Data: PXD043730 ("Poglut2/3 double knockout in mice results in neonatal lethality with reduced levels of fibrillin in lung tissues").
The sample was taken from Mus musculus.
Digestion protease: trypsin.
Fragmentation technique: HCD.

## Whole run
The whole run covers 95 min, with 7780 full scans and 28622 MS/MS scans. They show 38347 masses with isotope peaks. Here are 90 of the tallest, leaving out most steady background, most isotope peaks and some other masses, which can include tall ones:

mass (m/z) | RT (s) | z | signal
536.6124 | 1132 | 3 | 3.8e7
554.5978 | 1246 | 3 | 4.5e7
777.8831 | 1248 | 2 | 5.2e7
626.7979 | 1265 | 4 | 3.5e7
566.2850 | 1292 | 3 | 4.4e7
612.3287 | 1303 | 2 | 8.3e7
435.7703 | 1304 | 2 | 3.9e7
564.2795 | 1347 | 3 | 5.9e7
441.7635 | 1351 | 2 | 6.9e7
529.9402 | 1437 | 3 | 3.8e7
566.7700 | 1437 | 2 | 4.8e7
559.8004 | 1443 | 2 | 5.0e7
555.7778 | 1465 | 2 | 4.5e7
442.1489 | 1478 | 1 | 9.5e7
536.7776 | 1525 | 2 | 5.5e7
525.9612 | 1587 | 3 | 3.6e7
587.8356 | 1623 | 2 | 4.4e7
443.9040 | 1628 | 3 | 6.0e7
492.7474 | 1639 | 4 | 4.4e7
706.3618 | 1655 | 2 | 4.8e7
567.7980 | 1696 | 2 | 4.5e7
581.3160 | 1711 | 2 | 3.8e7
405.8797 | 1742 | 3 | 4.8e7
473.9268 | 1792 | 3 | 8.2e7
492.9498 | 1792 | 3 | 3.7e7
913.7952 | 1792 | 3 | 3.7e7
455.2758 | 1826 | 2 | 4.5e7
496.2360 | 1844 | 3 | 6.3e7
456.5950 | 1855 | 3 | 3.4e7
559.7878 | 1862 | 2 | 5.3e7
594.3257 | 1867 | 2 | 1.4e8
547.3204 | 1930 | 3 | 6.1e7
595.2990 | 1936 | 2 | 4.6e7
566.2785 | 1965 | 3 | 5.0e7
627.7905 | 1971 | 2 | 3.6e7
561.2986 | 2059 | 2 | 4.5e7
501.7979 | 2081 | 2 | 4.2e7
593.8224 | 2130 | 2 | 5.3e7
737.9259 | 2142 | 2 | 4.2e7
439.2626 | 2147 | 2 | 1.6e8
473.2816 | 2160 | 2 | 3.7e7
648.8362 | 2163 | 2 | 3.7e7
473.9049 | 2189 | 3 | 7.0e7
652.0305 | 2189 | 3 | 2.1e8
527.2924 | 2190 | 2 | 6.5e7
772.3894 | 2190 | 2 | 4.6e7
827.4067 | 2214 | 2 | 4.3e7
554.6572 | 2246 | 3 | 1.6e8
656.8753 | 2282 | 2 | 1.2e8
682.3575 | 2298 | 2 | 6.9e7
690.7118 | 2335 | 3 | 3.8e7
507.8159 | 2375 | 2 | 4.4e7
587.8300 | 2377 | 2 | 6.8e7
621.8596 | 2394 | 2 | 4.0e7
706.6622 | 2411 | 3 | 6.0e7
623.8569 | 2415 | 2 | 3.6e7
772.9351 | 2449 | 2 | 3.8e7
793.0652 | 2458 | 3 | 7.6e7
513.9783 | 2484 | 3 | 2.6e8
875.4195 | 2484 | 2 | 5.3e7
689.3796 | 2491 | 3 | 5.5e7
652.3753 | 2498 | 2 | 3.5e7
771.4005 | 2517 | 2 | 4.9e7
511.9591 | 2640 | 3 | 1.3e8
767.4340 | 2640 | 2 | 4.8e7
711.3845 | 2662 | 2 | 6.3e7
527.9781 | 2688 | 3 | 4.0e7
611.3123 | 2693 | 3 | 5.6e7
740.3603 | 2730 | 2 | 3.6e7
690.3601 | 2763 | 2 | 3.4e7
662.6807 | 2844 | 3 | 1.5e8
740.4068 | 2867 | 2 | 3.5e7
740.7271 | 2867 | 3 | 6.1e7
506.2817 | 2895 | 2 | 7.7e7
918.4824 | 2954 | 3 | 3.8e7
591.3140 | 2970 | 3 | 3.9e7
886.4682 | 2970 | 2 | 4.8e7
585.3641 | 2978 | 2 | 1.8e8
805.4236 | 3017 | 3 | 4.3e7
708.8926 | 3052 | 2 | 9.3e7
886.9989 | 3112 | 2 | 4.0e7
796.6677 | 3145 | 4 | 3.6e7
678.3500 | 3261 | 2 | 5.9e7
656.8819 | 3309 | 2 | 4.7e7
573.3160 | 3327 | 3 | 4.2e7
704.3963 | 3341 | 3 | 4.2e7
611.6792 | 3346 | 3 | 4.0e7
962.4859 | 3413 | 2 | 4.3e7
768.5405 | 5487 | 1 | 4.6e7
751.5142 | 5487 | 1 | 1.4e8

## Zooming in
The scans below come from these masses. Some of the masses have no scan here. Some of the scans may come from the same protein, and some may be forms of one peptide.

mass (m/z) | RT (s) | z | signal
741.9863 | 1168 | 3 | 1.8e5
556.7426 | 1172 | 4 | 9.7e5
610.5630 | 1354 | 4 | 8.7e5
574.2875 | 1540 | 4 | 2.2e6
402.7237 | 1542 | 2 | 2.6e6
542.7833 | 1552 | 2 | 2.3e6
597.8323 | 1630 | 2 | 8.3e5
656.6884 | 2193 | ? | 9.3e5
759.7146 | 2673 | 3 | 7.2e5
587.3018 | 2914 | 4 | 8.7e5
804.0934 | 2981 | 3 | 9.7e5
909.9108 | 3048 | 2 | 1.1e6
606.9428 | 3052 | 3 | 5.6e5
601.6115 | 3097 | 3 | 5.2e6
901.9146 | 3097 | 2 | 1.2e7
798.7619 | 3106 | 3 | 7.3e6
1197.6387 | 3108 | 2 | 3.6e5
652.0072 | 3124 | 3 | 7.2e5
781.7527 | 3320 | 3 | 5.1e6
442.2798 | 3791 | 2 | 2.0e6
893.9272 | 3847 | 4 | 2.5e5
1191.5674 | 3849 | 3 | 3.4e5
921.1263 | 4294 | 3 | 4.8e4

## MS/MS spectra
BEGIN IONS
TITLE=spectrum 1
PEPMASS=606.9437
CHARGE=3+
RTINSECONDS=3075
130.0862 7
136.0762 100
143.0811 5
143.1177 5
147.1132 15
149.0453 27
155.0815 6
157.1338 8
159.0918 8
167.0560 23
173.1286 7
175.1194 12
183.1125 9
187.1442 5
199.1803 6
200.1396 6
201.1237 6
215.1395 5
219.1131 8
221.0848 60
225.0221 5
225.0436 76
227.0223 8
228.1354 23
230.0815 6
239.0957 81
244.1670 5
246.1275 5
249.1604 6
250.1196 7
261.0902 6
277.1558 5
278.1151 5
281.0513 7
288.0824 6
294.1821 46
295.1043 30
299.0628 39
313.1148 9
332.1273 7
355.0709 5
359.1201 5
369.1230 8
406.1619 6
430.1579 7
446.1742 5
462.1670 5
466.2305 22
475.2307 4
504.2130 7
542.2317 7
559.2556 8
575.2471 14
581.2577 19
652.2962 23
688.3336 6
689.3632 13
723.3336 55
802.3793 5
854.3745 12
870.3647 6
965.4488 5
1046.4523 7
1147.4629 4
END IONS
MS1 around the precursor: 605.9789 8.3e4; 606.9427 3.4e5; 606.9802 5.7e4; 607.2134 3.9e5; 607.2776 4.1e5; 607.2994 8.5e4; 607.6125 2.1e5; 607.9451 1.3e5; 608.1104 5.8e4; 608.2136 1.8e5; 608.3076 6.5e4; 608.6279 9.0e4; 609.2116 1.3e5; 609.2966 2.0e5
Fragment annotation:
147.1132	y1 +K
294.1821	y2 +F
466.2305	y4 +GD
581.2577	y5 +D
652.2962	y6 +A
723.3336	y7 +A
854.3745	y8 +M
228.1354	b2 +LN
504.2130	b4 +M(ox)E
575.2471	b5 +A
688.3336	b6 +I
802.3793	b7 +N
965.4488	b8 +Y
130.0862	y1-17
277.1558	y2-17
200.1396	a2
288.0824	DGD internal
359.1201	ADGD internal
462.1670	NM(ox)EA internal
136.0762	imm Y
Possible sequences:
#1 LNM(ox)EAINYMAADGDFK [0.99]
From: Galectin-1 (Lgals1, P16045)

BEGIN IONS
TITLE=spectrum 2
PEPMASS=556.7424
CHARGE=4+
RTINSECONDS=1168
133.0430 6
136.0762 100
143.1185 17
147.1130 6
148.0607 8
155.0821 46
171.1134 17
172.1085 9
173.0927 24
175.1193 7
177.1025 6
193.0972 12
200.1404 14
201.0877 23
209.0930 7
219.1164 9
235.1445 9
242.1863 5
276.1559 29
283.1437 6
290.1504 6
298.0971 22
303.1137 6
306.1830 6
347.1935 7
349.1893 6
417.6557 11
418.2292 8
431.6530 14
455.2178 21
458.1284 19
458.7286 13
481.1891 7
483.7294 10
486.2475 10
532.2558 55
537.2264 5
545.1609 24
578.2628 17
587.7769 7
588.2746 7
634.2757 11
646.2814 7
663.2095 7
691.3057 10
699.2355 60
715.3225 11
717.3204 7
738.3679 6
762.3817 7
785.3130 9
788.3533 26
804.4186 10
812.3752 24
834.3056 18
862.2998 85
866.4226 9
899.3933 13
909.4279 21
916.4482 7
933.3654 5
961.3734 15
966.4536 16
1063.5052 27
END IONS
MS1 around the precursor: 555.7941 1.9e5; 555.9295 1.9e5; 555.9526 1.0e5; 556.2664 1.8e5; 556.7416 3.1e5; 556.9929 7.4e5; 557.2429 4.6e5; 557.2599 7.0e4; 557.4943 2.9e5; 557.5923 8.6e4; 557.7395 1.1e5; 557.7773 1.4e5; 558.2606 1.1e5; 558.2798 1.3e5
Fragment annotation:
148.0607	y1 +E
276.1559	y2 +K
347.1935	y3 +A
418.2292	y4 +A
578.2628	y5 +C(cam)
715.3225	y6 +H
812.3752	y7 +P
909.4279	y8 +P
455.2178	y8(2+)
966.4536	y9 +G
483.7294	y9(2+)
1063.5052	y10 +P
532.2558	y10(2+)
298.0971	b2 +C(cam)H
458.1284	b3 +C(cam)
545.1609	b4 +S
699.2355	b6 +PG
862.2998	b7 +Y
431.6530	b7(2+)
961.3734	b8 +V
481.1891	b8(2+)
587.7769	y11-18(2+)
133.0430	a1
834.3056	a7
143.1185	VA-28 internal
155.0821	PG internal
171.1134	VA internal
173.0927	AE-28 internal
200.1404	AK internal
201.0877	AE internal
303.1137	C(cam)AA internal
349.1893	PGPP internal
486.2475	PGPPH internal
537.2264	PHC(cam)AA internal
634.2757	PPHC(cam)AA internal
646.2814	PGPPHC(cam) internal
136.0762	imm Y
588.2746	y11-18(2+) iso1
Possible sequences:
#1 C(cam)HC(cam)SPGYVAEPGPPHC(cam)AAKE [0.99]
From: Latent-transforming growth factor beta-binding protein 2 (Ltbp2, O08999)

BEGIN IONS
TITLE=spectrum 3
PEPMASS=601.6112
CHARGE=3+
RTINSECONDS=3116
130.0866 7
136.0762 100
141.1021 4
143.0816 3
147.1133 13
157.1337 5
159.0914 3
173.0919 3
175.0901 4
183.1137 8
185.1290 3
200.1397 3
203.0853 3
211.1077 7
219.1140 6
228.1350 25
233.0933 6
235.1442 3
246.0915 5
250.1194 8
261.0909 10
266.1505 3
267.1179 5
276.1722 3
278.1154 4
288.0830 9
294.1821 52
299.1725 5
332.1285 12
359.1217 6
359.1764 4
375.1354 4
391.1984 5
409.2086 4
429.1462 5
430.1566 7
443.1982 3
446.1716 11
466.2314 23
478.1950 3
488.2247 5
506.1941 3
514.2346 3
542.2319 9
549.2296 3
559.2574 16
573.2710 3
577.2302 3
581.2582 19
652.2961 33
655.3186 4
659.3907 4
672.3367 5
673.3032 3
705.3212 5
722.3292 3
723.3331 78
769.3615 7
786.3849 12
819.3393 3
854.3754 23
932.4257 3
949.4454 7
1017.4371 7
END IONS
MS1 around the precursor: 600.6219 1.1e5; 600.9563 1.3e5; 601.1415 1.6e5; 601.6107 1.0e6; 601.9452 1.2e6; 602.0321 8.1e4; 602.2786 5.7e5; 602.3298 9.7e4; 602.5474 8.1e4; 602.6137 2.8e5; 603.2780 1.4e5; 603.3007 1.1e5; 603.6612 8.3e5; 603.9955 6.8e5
Against scan 1, the neutral mass is about 16.00 Da lighter. Shared peaks include that scan's b2, y1, y2, y4, y5, y6, y7 and y8. Shifted by that mass: that scan's b5 to 559.2574, b6 to 672.3367, b7 to 786.3849, b8 to 949.4454.
Fragment annotation:
147.1133	y1 +K
294.1821	y2 +F
409.2086	y3 +D
466.2314	y4 +G
581.2582	y5 +D
652.2961	y6 +A
723.3331	y7 +A
854.3754	y8 +M
1017.4371	y9 +Y
228.1350	b2 +LN
359.1764	b3 +M
559.2574	b5 +EA
672.3367	b6 +I
786.3849	b7 +N
949.4454	b8 +Y
130.0866	y1-17
276.1722	y2-18
391.1984	y3-18
705.3212	y7-18
211.1077	b2-17
542.2319	b5-17
655.3186	b6-17
769.3615	b7-17
932.4257	b8-17
200.1397	a2
143.0816	AA internal
157.1337	AI-28 internal
175.0901	MA-28 internal
185.1290	AI internal
203.0853	MA internal
246.0915	NM internal
250.1194	NY-28 internal
261.0909	ME internal
278.1154	NY internal
288.0830	DGD internal
299.1725	AIN internal
332.1285	MEA internal
359.1217	ADGD internal
375.1354	NME internal
446.1716	NMEA internal
136.0762	imm Y
Possible sequences:
#1 LNMEAINYMAADGDFK [0.99]
From: Galectin-1 (Lgals1, P16045)

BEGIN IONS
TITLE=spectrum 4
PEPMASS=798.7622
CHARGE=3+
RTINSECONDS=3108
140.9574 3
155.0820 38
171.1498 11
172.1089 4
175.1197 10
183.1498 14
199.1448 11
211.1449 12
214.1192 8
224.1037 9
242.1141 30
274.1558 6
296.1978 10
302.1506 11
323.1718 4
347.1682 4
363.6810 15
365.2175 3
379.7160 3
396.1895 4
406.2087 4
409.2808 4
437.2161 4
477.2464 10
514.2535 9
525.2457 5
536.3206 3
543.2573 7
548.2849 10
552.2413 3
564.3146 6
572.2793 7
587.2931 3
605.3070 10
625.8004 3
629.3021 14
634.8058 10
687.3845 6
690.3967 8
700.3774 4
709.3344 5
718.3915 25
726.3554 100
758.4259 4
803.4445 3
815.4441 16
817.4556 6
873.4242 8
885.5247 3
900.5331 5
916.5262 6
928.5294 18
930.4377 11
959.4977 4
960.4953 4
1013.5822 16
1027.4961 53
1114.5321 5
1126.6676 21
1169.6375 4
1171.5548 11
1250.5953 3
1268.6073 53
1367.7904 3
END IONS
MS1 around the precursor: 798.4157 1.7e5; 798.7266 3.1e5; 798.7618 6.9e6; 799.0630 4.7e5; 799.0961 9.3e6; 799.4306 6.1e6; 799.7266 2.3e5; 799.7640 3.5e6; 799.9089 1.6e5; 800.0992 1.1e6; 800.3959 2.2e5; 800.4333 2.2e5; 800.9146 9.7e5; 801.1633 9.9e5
Fragment annotation:
175.1197	y1 +R
347.1682	y3 +GD
572.2793	y5 +PQ
629.3021	y6 +G
726.3554	y7 +P
363.6810	y7(2+)
873.4242	y8 +F
437.2161	y8(2+)
930.4377	y9 +G
1027.4961	y10 +P
514.2535	y10(2+)
1114.5321	y11 +S
1171.5548	y12 +G
1268.6073	y13 +P
634.8058	y13(2+)
199.1448	b2 +VV
296.1978	b3 +P
409.2808	b4 +L
885.5247	b10
1013.5822	b12 +AG
1126.6676	b13 +L
709.3344	y7-17
1250.5953	y13-18
625.8004	y13-18(2+)
171.1498	a2
155.0820	PG internal
183.1498	PL-28 internal
211.1449	PL internal
224.1037	PGS-18 internal
242.1141	PGS internal
302.1506	PGF internal
323.1718	PPGA internal
365.2175	PLPG internal
396.1895	PGSPG internal
406.2087	PGPPG internal
477.2464	PGPPGA internal
543.2573	PGSPGF internal
552.2413	PGPQGD internal
Possible sequences:
#1 VVPLPGPPGAAGLPGSPGFPGPQGDR [0.99]
From: Collagen alpha-1(IV) chain (Col4a1, P02463)

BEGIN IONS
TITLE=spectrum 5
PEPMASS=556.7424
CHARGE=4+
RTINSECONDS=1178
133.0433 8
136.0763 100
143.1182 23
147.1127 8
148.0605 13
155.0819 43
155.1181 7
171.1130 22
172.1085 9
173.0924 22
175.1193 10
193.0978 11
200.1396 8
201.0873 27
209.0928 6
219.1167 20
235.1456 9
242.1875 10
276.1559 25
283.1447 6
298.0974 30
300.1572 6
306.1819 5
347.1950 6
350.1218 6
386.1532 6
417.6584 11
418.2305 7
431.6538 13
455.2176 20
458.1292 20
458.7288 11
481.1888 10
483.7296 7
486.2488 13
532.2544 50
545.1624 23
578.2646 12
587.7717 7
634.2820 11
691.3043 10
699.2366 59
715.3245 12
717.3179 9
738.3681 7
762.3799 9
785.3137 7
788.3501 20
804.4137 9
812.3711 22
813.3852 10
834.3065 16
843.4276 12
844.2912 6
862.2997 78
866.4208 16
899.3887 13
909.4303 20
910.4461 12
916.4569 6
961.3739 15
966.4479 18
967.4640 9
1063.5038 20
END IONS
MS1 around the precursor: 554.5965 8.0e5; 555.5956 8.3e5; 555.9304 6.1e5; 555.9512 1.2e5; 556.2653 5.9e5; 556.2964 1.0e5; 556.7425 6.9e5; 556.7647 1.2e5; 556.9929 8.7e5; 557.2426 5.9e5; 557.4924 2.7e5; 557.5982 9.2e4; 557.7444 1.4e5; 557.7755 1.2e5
Same precursor as scan 2 and at about the same time. Shared peaks include scan 2's y6, y7, y8, y8(2+), y9, y9(2+), y10 and y10(2+).
Fragment annotation:
148.0605	y1 +E
276.1559	y2 +K
347.1950	y3 +A
418.2305	y4 +A
578.2646	y5 +C(cam)
715.3245	y6 +H
812.3711	y7 +P
909.4303	y8 +P
455.2176	y8(2+)
966.4479	y9 +G
483.7296	y9(2+)
1063.5038	y10 +P
532.2544	y10(2+)
298.0974	b2 +C(cam)H
458.1292	b3 +C(cam)
545.1624	b4 +S
699.2366	b6 +PG
350.1218	b6(2+)
862.2997	b7 +Y
431.6538	b7(2+)
961.3739	b8 +V
481.1888	b8(2+)
587.7717	y11-18(2+)
844.2912	b7-18
133.0433	a1
834.3065	a7
143.1182	VA-28 internal
155.0819	PG internal
171.1130	VA internal
173.0924	AE-28 internal
200.1396	AK internal
201.0873	AE internal
300.1572	VAE internal
486.2488	PGPPH internal
634.2820	PPHC(cam)AA internal
136.0763	imm Y
Possible sequences:
#1 C(cam)HC(cam)SPGYVAEPGPPHC(cam)AAKE [0.99]
From: Latent-transforming growth factor beta-binding protein 2 (Ltbp2, O08999)

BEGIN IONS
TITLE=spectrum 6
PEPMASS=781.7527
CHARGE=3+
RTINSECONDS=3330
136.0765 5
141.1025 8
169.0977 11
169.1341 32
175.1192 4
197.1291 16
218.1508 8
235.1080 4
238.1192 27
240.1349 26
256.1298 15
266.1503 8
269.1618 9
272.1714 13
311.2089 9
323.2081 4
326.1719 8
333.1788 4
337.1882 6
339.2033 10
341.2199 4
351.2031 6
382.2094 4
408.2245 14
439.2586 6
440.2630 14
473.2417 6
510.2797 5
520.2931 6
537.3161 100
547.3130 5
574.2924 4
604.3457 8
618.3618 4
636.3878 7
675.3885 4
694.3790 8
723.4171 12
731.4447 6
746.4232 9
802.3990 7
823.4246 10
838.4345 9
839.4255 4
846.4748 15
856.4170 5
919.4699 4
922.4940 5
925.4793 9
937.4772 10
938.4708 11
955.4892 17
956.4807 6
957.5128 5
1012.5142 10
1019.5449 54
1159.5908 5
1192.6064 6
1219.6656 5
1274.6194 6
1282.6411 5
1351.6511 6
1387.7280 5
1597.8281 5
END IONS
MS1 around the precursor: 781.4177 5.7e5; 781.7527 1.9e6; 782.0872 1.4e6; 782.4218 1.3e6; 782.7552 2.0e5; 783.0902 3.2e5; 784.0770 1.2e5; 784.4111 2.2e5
Fragment annotation:
175.1192	y1 +R
272.1714	y2 +P
440.2630	y4 +PA
537.3161	y5 +P
269.1618	y5(2+)
636.3878	y6 +V
723.4171	y7 +S
838.4345	y8 +D
925.4793	y9 +S
1012.5142	y10 +S
1159.5908	y11 +F
1274.6194	y12 +D
1597.8281	y15 +PLL
240.1349	b3 +AAP
339.2033	b4 +V
604.3457	b7 +PPA
675.3885	b8 +A
746.4232	b9 +A
520.2931	y5-17
311.2089	a4
266.1503	PPA internal
337.1882	PPAA internal
408.2245	PPAAA internal
439.2586	PLLD internal
Possible sequences:
#1 AAPVPPAAAPLLDFSSDSVPPAPR [0.99]
From: Reticulon-4 (Rtn4, Q99P72)

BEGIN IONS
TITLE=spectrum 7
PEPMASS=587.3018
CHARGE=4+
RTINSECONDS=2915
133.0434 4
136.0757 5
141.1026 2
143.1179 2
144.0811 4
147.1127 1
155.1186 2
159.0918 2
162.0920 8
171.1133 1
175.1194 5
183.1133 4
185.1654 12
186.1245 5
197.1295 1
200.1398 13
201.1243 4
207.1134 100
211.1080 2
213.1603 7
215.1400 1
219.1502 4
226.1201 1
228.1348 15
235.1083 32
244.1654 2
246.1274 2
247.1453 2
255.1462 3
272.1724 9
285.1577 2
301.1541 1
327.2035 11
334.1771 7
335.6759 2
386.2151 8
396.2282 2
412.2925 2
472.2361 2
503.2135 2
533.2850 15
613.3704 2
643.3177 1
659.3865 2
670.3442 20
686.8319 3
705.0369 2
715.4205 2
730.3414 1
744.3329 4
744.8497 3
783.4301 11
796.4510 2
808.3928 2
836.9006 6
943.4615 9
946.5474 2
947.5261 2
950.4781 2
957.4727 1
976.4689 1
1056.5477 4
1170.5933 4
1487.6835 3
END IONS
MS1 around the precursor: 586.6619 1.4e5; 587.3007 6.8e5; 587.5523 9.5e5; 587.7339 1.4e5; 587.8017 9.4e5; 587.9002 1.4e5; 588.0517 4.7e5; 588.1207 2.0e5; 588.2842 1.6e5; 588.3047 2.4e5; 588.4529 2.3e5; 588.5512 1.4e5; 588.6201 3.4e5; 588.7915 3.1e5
Fragment annotation:
175.1194	y1 +R
272.1724	y2 +P
386.2151	y3 +N
533.2850	y4 +F
670.3442	y5 +H
335.6759	y5(2+)
783.4301	y6 +L
943.4615	y7 +C(cam)
472.2361	y7(2+)
1056.5477	y8 +L
1170.5933	y9 +N
643.3177	y10(2+) +N(deam)
686.8319	y11(2+) +S
1487.6835	y12 +D
744.3329	y12(2+)
808.3928	y13(2+) +K
836.9006	y14(2+) +G
950.4781	y16(2+) +NL
235.1083	b2 +SF
334.1771	b3 +V
255.1462	y2-17
207.1134	a2
143.1179	LG-28 internal
171.1133	LG internal
185.1654	VL-28 internal
186.1245	GK internal
200.1398	LN-28 internal
213.1603	VL internal
219.1502	FV-28 internal
228.1348	LN internal
247.1453	FV internal
285.1577	NLG internal
301.1541	GKD internal
327.2035	VLN internal
133.0434	imm C(cam)
Possible sequences:
#1 SFVLNLGKDSN(deam)NLC(cam)LHFNPR [0.80]
#2 SFVLNLGKDSNN(deam)LC(cam)LHFNPR [0.20]
Localization is not certain.
From: Galectin-1 (Lgals1, P16045)

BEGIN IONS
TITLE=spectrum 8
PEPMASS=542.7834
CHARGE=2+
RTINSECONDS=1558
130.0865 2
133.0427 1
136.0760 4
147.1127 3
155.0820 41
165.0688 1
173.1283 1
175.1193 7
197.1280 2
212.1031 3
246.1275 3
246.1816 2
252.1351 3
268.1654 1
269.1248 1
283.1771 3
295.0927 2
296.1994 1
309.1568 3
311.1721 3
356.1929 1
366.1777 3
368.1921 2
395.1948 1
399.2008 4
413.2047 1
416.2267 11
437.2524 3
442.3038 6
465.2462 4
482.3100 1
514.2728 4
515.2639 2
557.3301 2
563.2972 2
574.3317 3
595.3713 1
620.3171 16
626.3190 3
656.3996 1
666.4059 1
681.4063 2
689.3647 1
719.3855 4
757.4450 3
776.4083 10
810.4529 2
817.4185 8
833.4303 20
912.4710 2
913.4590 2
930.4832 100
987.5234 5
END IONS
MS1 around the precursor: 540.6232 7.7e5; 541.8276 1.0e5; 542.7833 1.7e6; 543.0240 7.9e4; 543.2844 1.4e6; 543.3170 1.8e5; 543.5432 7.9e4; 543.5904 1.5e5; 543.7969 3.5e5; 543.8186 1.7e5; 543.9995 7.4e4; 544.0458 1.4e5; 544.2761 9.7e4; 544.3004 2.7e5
Fragment annotation:
175.1193	y1 +R
416.2267	y4 +PGS
563.2972	y5 +F
620.3171	y6 +G
719.3855	y7 +V
776.4083	y8 +G
833.4303	y9 +G
930.4832	y10 +P
514.2728	y11(2+) +P
155.0820	b2 +GP
252.1351	b3 +P
309.1568	b4 +G
366.1777	b5 +G
465.2462	b6 +V
399.2008	y4-17
912.4710	y10-18
913.4590	y10-17
437.2524	a6
212.1031	PGG internal
311.1721	PGGV internal
368.1921	PGGVG internal
515.2639	PGGVGF internal
Possible sequences:
#1 GPPGGVGFPGSR [0.99]
From: Collagen alpha-1(IV) chain (Col4a1, P02463)
Probably mixed in: QSLTVDPVVK, 2+, precursor 543.32. Ions: y1 147.1127, y2 246.1816, y4 442.3038, y5 557.3301, y6 656.3996, y7 757.4450

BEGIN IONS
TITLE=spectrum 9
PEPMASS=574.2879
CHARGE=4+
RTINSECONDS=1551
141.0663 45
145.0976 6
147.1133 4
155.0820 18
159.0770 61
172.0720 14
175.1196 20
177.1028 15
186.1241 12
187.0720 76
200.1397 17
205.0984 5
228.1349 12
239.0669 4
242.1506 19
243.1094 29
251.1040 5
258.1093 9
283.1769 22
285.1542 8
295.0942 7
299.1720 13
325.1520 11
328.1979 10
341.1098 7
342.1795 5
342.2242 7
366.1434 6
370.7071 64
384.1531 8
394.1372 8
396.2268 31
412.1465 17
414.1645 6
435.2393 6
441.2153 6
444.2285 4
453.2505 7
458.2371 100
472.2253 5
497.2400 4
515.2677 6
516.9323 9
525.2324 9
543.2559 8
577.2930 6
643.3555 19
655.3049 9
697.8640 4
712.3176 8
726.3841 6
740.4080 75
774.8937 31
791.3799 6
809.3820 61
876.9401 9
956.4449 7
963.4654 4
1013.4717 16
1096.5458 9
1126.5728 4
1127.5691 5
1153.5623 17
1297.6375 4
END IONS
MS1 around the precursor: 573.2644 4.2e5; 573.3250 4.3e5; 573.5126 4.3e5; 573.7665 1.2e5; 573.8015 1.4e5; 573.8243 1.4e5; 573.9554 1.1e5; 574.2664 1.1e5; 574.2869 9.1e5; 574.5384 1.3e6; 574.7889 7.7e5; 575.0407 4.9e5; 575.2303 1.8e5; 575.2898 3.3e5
Fragment annotation: nothing assigned
Possible sequences: unknown

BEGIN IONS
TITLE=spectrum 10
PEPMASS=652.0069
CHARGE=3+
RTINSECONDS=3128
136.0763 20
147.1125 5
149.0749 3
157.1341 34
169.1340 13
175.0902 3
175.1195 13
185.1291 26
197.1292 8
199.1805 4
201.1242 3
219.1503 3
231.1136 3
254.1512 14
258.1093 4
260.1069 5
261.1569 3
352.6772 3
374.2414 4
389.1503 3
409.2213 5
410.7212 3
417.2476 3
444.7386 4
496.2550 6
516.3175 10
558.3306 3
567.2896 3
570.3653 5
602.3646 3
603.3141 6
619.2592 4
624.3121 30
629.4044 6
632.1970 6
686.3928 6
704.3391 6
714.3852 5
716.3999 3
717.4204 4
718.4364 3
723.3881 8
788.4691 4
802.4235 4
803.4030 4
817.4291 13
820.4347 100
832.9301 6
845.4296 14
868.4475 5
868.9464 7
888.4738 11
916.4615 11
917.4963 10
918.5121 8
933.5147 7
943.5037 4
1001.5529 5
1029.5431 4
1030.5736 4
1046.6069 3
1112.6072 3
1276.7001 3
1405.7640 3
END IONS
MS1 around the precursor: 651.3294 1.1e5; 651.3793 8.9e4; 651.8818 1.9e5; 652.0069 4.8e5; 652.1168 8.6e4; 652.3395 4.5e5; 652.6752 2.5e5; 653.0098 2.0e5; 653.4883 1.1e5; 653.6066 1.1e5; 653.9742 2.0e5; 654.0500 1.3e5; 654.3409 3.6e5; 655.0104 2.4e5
Fragment annotation:
175.1195	y1 +R
409.2213	y3 +SF
496.2550	y4 +S
567.2896	y5 +A
624.3121	y6 +G
723.3881	y7 +V
820.4347	y8 +P
410.7212	y8(2+)
933.5147	y9 +L
1046.6069	y10 +I
185.1291	b2 +LA
802.4235	y8-18
803.4030	y8-17
157.1341	a2
169.1340	PV-28 internal
197.1292	PV internal
254.1512	PVG internal
258.1093	QE internal
260.1069	MQ internal
389.1503	MQE internal
Possible sequences:
#1 LAMQEFM(cam)ILPVGASSFR [0.25]
#2 (cam)-LAMQEFMILPVGASSFR [0.15]
#3 LAMQE(cam)FMILPVGASSFR [0.15]
#4 LAM(cam)QEFMILPVGASSFR [0.05]
Localization is not certain.
From: Alpha-enolase (Eno1, P17182), if the peptide is right

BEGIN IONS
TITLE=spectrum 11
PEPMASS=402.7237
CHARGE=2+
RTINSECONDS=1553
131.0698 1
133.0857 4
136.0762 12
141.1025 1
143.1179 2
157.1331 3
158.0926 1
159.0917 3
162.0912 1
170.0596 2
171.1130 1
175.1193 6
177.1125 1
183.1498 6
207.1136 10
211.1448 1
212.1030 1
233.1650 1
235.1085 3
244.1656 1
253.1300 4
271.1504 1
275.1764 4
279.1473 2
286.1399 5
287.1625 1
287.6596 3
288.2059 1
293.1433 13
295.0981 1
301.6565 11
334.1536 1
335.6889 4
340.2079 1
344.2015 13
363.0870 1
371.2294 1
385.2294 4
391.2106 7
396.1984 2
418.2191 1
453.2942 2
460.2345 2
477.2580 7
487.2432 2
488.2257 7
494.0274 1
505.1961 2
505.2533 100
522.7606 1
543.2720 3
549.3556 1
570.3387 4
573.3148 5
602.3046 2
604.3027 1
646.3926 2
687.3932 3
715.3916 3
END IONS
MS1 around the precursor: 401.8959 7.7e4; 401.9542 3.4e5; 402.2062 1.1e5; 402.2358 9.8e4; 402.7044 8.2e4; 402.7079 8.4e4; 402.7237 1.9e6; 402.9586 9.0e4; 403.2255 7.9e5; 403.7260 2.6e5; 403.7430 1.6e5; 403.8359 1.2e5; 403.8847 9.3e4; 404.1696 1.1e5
Fragment annotation:
570.3387	y5
235.1085	b2 +SF
391.2106	b3 +R
505.2533	b4 +N
253.1300	b4(2+)
602.3046	b5 +P
301.6565	b5(2+)
715.3916	b6 +L
487.2432	b4-18
488.2257	b4-17
293.1433	b5-17(2+)
207.1136	a2
477.2580	a4
687.3932	a6
183.1498	PL-28 internal
211.1448	PL internal
212.1030	NP internal
271.1504	RN internal
418.2191	FRN internal
Possible sequences:
#1 SFRNPLA [0.90]
From: Alpha-enolase (Eno1, P17182)

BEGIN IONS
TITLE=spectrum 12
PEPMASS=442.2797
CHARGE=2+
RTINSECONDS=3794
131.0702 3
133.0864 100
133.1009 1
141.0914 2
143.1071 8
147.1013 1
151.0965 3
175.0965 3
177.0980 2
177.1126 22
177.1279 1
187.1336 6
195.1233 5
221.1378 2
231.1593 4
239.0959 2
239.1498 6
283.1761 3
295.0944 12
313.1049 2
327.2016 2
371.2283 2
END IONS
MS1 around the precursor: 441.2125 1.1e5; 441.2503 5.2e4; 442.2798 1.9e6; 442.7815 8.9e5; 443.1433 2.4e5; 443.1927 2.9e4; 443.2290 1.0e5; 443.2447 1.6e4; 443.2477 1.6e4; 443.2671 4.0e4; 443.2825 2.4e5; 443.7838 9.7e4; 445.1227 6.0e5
Fragment annotation: nothing assigned
Possible sequences: no peptide assigned

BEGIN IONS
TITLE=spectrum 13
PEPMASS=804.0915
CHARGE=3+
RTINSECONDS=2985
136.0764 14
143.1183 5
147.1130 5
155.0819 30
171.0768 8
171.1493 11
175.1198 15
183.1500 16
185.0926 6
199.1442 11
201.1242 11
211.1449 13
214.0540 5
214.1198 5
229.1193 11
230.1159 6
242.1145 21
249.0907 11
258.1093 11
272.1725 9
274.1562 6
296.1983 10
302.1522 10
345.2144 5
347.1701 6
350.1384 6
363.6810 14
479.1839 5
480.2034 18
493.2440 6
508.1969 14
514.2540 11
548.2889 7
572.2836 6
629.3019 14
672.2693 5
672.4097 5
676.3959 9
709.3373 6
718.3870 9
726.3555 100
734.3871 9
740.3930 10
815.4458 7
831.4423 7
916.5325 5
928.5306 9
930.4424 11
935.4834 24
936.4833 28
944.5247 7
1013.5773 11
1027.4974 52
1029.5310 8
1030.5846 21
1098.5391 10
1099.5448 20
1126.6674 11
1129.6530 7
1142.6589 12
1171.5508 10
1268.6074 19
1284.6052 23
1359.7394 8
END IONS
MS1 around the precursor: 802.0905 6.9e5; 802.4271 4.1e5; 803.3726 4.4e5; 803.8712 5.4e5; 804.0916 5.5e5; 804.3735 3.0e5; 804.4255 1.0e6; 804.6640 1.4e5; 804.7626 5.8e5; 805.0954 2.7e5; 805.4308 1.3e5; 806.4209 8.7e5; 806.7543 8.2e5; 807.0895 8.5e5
Fragment annotation:
175.1198	y1 +R
347.1701	y3 +GD
572.2836	y5 +PQ
629.3019	y6 +G
726.3555	y7 +P
363.6810	y7(2+)
930.4424	y9 +GF
1027.4974	y10 +P
514.2540	y10(2+)
1171.5508	y12 +GS
1284.6052	y13 +P(ox)
199.1442	b2 +VV
296.1983	b3 +P
1013.5773	b12
1126.6674	b13 +L
709.3373	y7-17
171.1493	a2
242.1145	GSP internal
258.1093	P(ox)GS internal
302.1522	PGF internal
Possible sequences:
#1 VVPLPGPPGAAGLP(ox)GSPGFPGPQGDR [0.25]
#2 VVPLP(ox)GPPGAAGLPGSPGFPGPQGDR [0.10]
#3 VVPLPGPP(ox)GAAGLPGSPGFPGPQGDR [0.05]
Localization is not certain.
From: Collagen alpha-1(IV) chain (Col4a1, P02463), if the peptide is right

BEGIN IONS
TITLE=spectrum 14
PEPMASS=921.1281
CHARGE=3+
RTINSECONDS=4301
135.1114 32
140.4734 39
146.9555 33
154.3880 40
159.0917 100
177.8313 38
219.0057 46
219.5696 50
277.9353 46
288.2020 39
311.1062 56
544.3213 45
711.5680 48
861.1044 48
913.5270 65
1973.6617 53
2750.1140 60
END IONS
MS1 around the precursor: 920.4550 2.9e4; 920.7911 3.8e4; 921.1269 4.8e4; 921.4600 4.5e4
Fragment annotation:
288.2020	y2 +LR
544.3213	y4 +QQ
913.5270	y7 +QQL
311.1062	b2 +YM(ox)
159.0917	imm W
Possible sequences:
#1 YM(ox)WPDPSGTLDPTWALQQLQQLR selected as M+1 [0.55]
From: Epididymis-specific alpha-mannosidase (Man2b2, O54782), if the peptide is right

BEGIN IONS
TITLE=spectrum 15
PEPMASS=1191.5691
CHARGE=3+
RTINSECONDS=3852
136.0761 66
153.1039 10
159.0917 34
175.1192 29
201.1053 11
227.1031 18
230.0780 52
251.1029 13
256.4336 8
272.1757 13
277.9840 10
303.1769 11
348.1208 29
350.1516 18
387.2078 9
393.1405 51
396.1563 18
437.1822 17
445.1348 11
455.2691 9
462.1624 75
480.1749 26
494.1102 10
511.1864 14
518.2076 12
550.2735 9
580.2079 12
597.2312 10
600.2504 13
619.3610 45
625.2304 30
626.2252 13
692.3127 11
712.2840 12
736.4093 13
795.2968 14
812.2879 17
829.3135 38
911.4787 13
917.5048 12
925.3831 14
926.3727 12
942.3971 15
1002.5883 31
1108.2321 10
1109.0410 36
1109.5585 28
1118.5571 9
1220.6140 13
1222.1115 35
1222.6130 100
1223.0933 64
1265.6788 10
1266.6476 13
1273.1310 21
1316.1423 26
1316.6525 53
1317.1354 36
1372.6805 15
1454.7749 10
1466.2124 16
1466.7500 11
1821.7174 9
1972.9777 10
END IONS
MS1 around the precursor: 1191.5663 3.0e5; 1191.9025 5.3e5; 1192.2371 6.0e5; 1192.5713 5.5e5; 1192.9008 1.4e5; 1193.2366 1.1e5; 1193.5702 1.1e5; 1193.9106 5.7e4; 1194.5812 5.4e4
Fragment annotation:
175.1192	y1 +R
619.3610	y5
1002.5883	y8 +NIR
736.4093	y13(2+)
1109.0410	y20(2+)
1222.1115	y22(2+) +PE
1316.1423	y24(2+) +ST
1372.6805	y25(2+) +L
230.0780	b2 +ND
393.1405	b3 +Y
480.1749	b4 +S
829.3135	b6 +YW
942.3971	b7 +L
1454.7749	y13-17
462.1624	b4-18
625.2304	b5-18
812.2879	b6-17
925.3831	b7-17
227.1031	PE internal
251.1029	YS internal
350.1516	YW internal
437.1822	SYW internal
518.2076	PMSMA internal
600.2504	YSYW internal
136.0761	imm Y
159.0917	imm W
1222.6130	y22(2+) iso1
1316.6525	y24(2+) iso1
Possible sequences:
#1 NDYSYWLSTPEPMPMSMAPISGDNIRPFISR [0.90]
From: Collagen alpha-1(IV) chain (Col4a1, P02463)

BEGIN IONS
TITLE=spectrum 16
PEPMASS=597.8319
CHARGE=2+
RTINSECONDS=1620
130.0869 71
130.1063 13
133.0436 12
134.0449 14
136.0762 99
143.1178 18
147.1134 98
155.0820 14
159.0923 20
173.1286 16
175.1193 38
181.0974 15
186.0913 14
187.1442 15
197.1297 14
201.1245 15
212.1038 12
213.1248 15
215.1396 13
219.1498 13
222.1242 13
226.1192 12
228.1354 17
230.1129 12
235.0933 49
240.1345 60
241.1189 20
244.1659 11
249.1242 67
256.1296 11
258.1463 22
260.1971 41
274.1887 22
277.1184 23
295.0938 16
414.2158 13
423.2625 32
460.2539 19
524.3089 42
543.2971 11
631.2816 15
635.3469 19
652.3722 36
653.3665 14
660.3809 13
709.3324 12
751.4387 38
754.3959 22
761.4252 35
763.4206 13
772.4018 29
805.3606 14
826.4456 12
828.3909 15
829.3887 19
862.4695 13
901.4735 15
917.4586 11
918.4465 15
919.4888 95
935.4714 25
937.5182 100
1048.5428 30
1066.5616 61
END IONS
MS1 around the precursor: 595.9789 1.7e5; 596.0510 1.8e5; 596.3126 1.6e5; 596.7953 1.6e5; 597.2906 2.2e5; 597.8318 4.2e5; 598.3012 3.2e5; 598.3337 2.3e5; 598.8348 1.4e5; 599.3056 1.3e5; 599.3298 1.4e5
Fragment annotation:
147.1134	y1 +K
260.1971	y2 +I
423.2625	y3 +Y
524.3089	y4 +T
652.3722	y5 +Q
751.4387	y6 +V
937.5182	y7 +W
1066.5616	y8 +E
258.1463	b2 +KE
543.2971	b4 +WV
772.4018	b6 +QT
935.4714	b7 +Y
1048.5428	b8 +I
130.0869	y1-17
635.3469	y5-17
460.2539	y7-18(2+)
240.1345	b2-18
241.1189	b2-17
754.3959	b6-18
917.4586	b7-18
918.4465	b7-17
212.1038	QT-18 internal
228.1354	VQ internal
230.1129	QT internal
414.2158	WVQ internal
136.0762	imm Y
159.0923	imm W
Possible sequences:
#1 KEWVQTYIK [0.99]
From: C-C motif chemokine 2 (Ccl2, P10148)

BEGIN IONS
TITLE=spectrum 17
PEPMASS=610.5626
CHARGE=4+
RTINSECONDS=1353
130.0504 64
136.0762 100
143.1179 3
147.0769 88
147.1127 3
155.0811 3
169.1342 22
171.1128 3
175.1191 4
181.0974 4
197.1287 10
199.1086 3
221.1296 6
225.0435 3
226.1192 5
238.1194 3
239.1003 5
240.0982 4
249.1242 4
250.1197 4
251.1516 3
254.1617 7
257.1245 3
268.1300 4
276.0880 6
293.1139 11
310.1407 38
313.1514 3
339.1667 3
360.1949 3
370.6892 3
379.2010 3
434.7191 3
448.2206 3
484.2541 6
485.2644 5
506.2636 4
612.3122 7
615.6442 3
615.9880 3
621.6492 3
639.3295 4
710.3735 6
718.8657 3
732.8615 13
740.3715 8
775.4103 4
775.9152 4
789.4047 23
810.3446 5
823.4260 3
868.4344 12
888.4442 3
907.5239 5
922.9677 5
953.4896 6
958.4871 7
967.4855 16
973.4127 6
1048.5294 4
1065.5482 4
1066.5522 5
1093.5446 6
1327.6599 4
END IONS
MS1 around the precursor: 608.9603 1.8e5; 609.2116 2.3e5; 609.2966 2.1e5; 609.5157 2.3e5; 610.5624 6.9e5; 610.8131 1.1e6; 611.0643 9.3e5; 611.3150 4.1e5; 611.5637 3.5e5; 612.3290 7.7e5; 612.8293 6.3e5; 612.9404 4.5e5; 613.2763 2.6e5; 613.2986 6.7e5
Fragment annotation:
147.0769	y1 +Q
310.1407	y2 +Y
506.2636	y4 +PV
254.1617	b2 +RP
484.2541	b4 +TE
612.3122	b5 +Q
740.3715	b6 +Q
370.6892	b6(2+)
868.4344	b7 +Q
434.7191	b7(2+)
1093.5446	b9 +PQ
1327.6599	b11 +PH
732.8615	b12(2+) +H
789.4047	b13(2+) +I
621.6492	b16(3+) +PTS
967.4855	b17(2+) +A
1065.5482	b19(2+) +PV
130.0504	y1-17
293.1139	y2-17
958.4871	y9-17
922.9677	b16-18(2+)
169.1342	PV-28 internal
171.1128	PT-28 internal
181.0974	PT-18 internal
197.1287	PV internal
199.1086	PT internal
226.1192	QP internal
251.1516	HI internal
257.1245	QQ internal
360.1949	PVY internal
485.2644	PHHI internal
710.3735	PQPHHI internal
136.0762	imm Y
Possible sequences:
#1 RPTEQQQPQPHHIPTSAPVYQ [0.99]
From: LIM and SH3 domain protein 1 (Lasp1, Q61792)

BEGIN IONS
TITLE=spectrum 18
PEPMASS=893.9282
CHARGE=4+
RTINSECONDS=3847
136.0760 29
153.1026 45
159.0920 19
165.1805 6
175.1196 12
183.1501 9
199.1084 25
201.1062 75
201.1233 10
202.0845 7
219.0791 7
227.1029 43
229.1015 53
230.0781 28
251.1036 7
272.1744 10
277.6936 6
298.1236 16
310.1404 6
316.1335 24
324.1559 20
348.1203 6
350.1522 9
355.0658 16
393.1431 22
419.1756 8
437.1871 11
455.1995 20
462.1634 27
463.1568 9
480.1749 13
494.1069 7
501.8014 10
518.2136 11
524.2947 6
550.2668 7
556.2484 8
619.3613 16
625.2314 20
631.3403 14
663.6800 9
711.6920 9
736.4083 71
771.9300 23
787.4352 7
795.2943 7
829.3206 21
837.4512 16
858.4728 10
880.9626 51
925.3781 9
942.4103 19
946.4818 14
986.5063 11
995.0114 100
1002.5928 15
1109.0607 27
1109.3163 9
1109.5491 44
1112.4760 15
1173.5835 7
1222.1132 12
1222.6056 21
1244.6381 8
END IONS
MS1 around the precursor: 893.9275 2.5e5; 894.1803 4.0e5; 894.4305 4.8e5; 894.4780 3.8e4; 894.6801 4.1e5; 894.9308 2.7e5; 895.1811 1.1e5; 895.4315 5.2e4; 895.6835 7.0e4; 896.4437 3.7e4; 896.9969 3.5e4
Same neutral mass as scan 15, in a different charge state and at about the same time. Shared peaks include scan 15's b6, b7, y1, y5, y8, y13(2+), y20(2+) and y22(2+).
Fragment annotation:
175.1196	y1 +R
619.3613	y5
1002.5928	y8 +NIR
501.8014	y8(2+)
631.3403	y11(2+) +SGD
736.4083	y13(2+) +PI
771.9300	y14(2+) +A
837.4512	y15(2+) +M
880.9626	y16(2+) +S
946.4818	y17(2+) +M
995.0114	y18(2+) +P
663.6800	y18(3+)
1109.0607	y20(2+) +PM
1173.5835	y21(2+) +E
1222.1132	y22(2+) +P
230.0781	b2 +ND
393.1431	b3 +Y
480.1749	b4 +S
829.3206	b6 +YW
942.4103	b7 +L
1244.6381	y11-17
986.5063	y18-17(2+)
462.1634	b4-18
625.2314	b5-18
925.3781	b7-17
1112.4760	b9-18
202.0845	a2
199.1084	TP internal
201.1062	PM-28 internal
201.1233	LS internal
219.0791	MS internal
227.1029	PE internal
229.1015	PM internal
251.1036	YS internal
298.1236	PMS-18 internal
316.1335	PMS internal
324.1559	PEP internal
350.1522	YW internal
419.1756	SYW-18 internal
437.1871	SYW internal
455.1995	PEPM internal
518.2136	PMSMA internal
550.2668	SYWL internal
136.0760	imm Y
159.0920	imm W
1222.6056	y22(2+) iso1
Possible sequences:
#1 NDYSYWLSTPEPMPMSMAPISGDNIRPFISR [0.99]
From: Collagen alpha-1(IV) chain (Col4a1, P02463)

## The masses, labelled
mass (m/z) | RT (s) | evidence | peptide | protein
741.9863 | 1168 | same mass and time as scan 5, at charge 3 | C(cam)HC(cam)SPGYVAEPGPPHC(cam)AAKE | Ltbp2
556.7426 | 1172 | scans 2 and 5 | C(cam)HC(cam)SPGYVAEPGPPHC(cam)AAKE | Ltbp2
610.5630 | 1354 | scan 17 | RPTEQQQPQPHHIPTSAPVYQ | Lasp1
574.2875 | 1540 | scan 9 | not assigned | -
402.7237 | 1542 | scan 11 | SFRNPLA | Eno1
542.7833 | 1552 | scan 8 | GPPGGVGFPGSR | Col4a1
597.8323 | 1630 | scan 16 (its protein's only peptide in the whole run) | KEWVQTYIK | Ccl2 (rests on one peptide)
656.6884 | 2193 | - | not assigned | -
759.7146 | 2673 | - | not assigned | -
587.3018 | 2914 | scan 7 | SFVLNLGKDSN(deam)NLC(cam)LHFNPR (site uncertain) | Lgals1
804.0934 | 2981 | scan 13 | VVPLPGPPGAAGLP(ox)GSPGFPGPQGDR (only a guess) | Col4a1, if the peptide is right
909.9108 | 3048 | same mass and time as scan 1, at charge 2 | LNM(ox)EAINYMAADGDFK | Lgals1
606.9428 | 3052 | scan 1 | LNM(ox)EAINYMAADGDFK | Lgals1
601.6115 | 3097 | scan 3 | LNMEAINYMAADGDFK | Lgals1
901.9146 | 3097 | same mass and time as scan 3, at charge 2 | LNMEAINYMAADGDFK | Lgals1
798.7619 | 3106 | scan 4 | VVPLPGPPGAAGLPGSPGFPGPQGDR | Col4a1
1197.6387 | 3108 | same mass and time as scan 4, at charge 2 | VVPLPGPPGAAGLPGSPGFPGPQGDR | Col4a1
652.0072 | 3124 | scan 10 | LAMQEFM(cam)ILPVGASSFR (only a guess) | Eno1, if the peptide is right
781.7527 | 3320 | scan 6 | AAPVPPAAAPLLDFSSDSVPPAPR | Rtn4
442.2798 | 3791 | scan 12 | not assigned | -
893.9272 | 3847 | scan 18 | NDYSYWLSTPEPMPMSMAPISGDNIRPFISR | Col4a1
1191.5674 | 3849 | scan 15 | NDYSYWLSTPEPMPMSMAPISGDNIRPFISR | Col4a1
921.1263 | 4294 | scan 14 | YM(ox)WPDPSGTLDPTWALQQLQQLR selected as M+1 (uncertain) | Man2b2, if the peptide is right

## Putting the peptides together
- Scans 1, 3 and 7: 2 peptides of Galectin-1 (Lgals1, P16045). These scans cover residues 30-49 and 113-128 of its 135 residues.
- Scans 4, 8, 15 and 18: 3 peptides of Collagen alpha-1(IV) chain (Col4a1, P02463). These scans cover residues 586-597, 641-666 and 1517-1547 of its 1669 residues. Scan 13 may belong here too.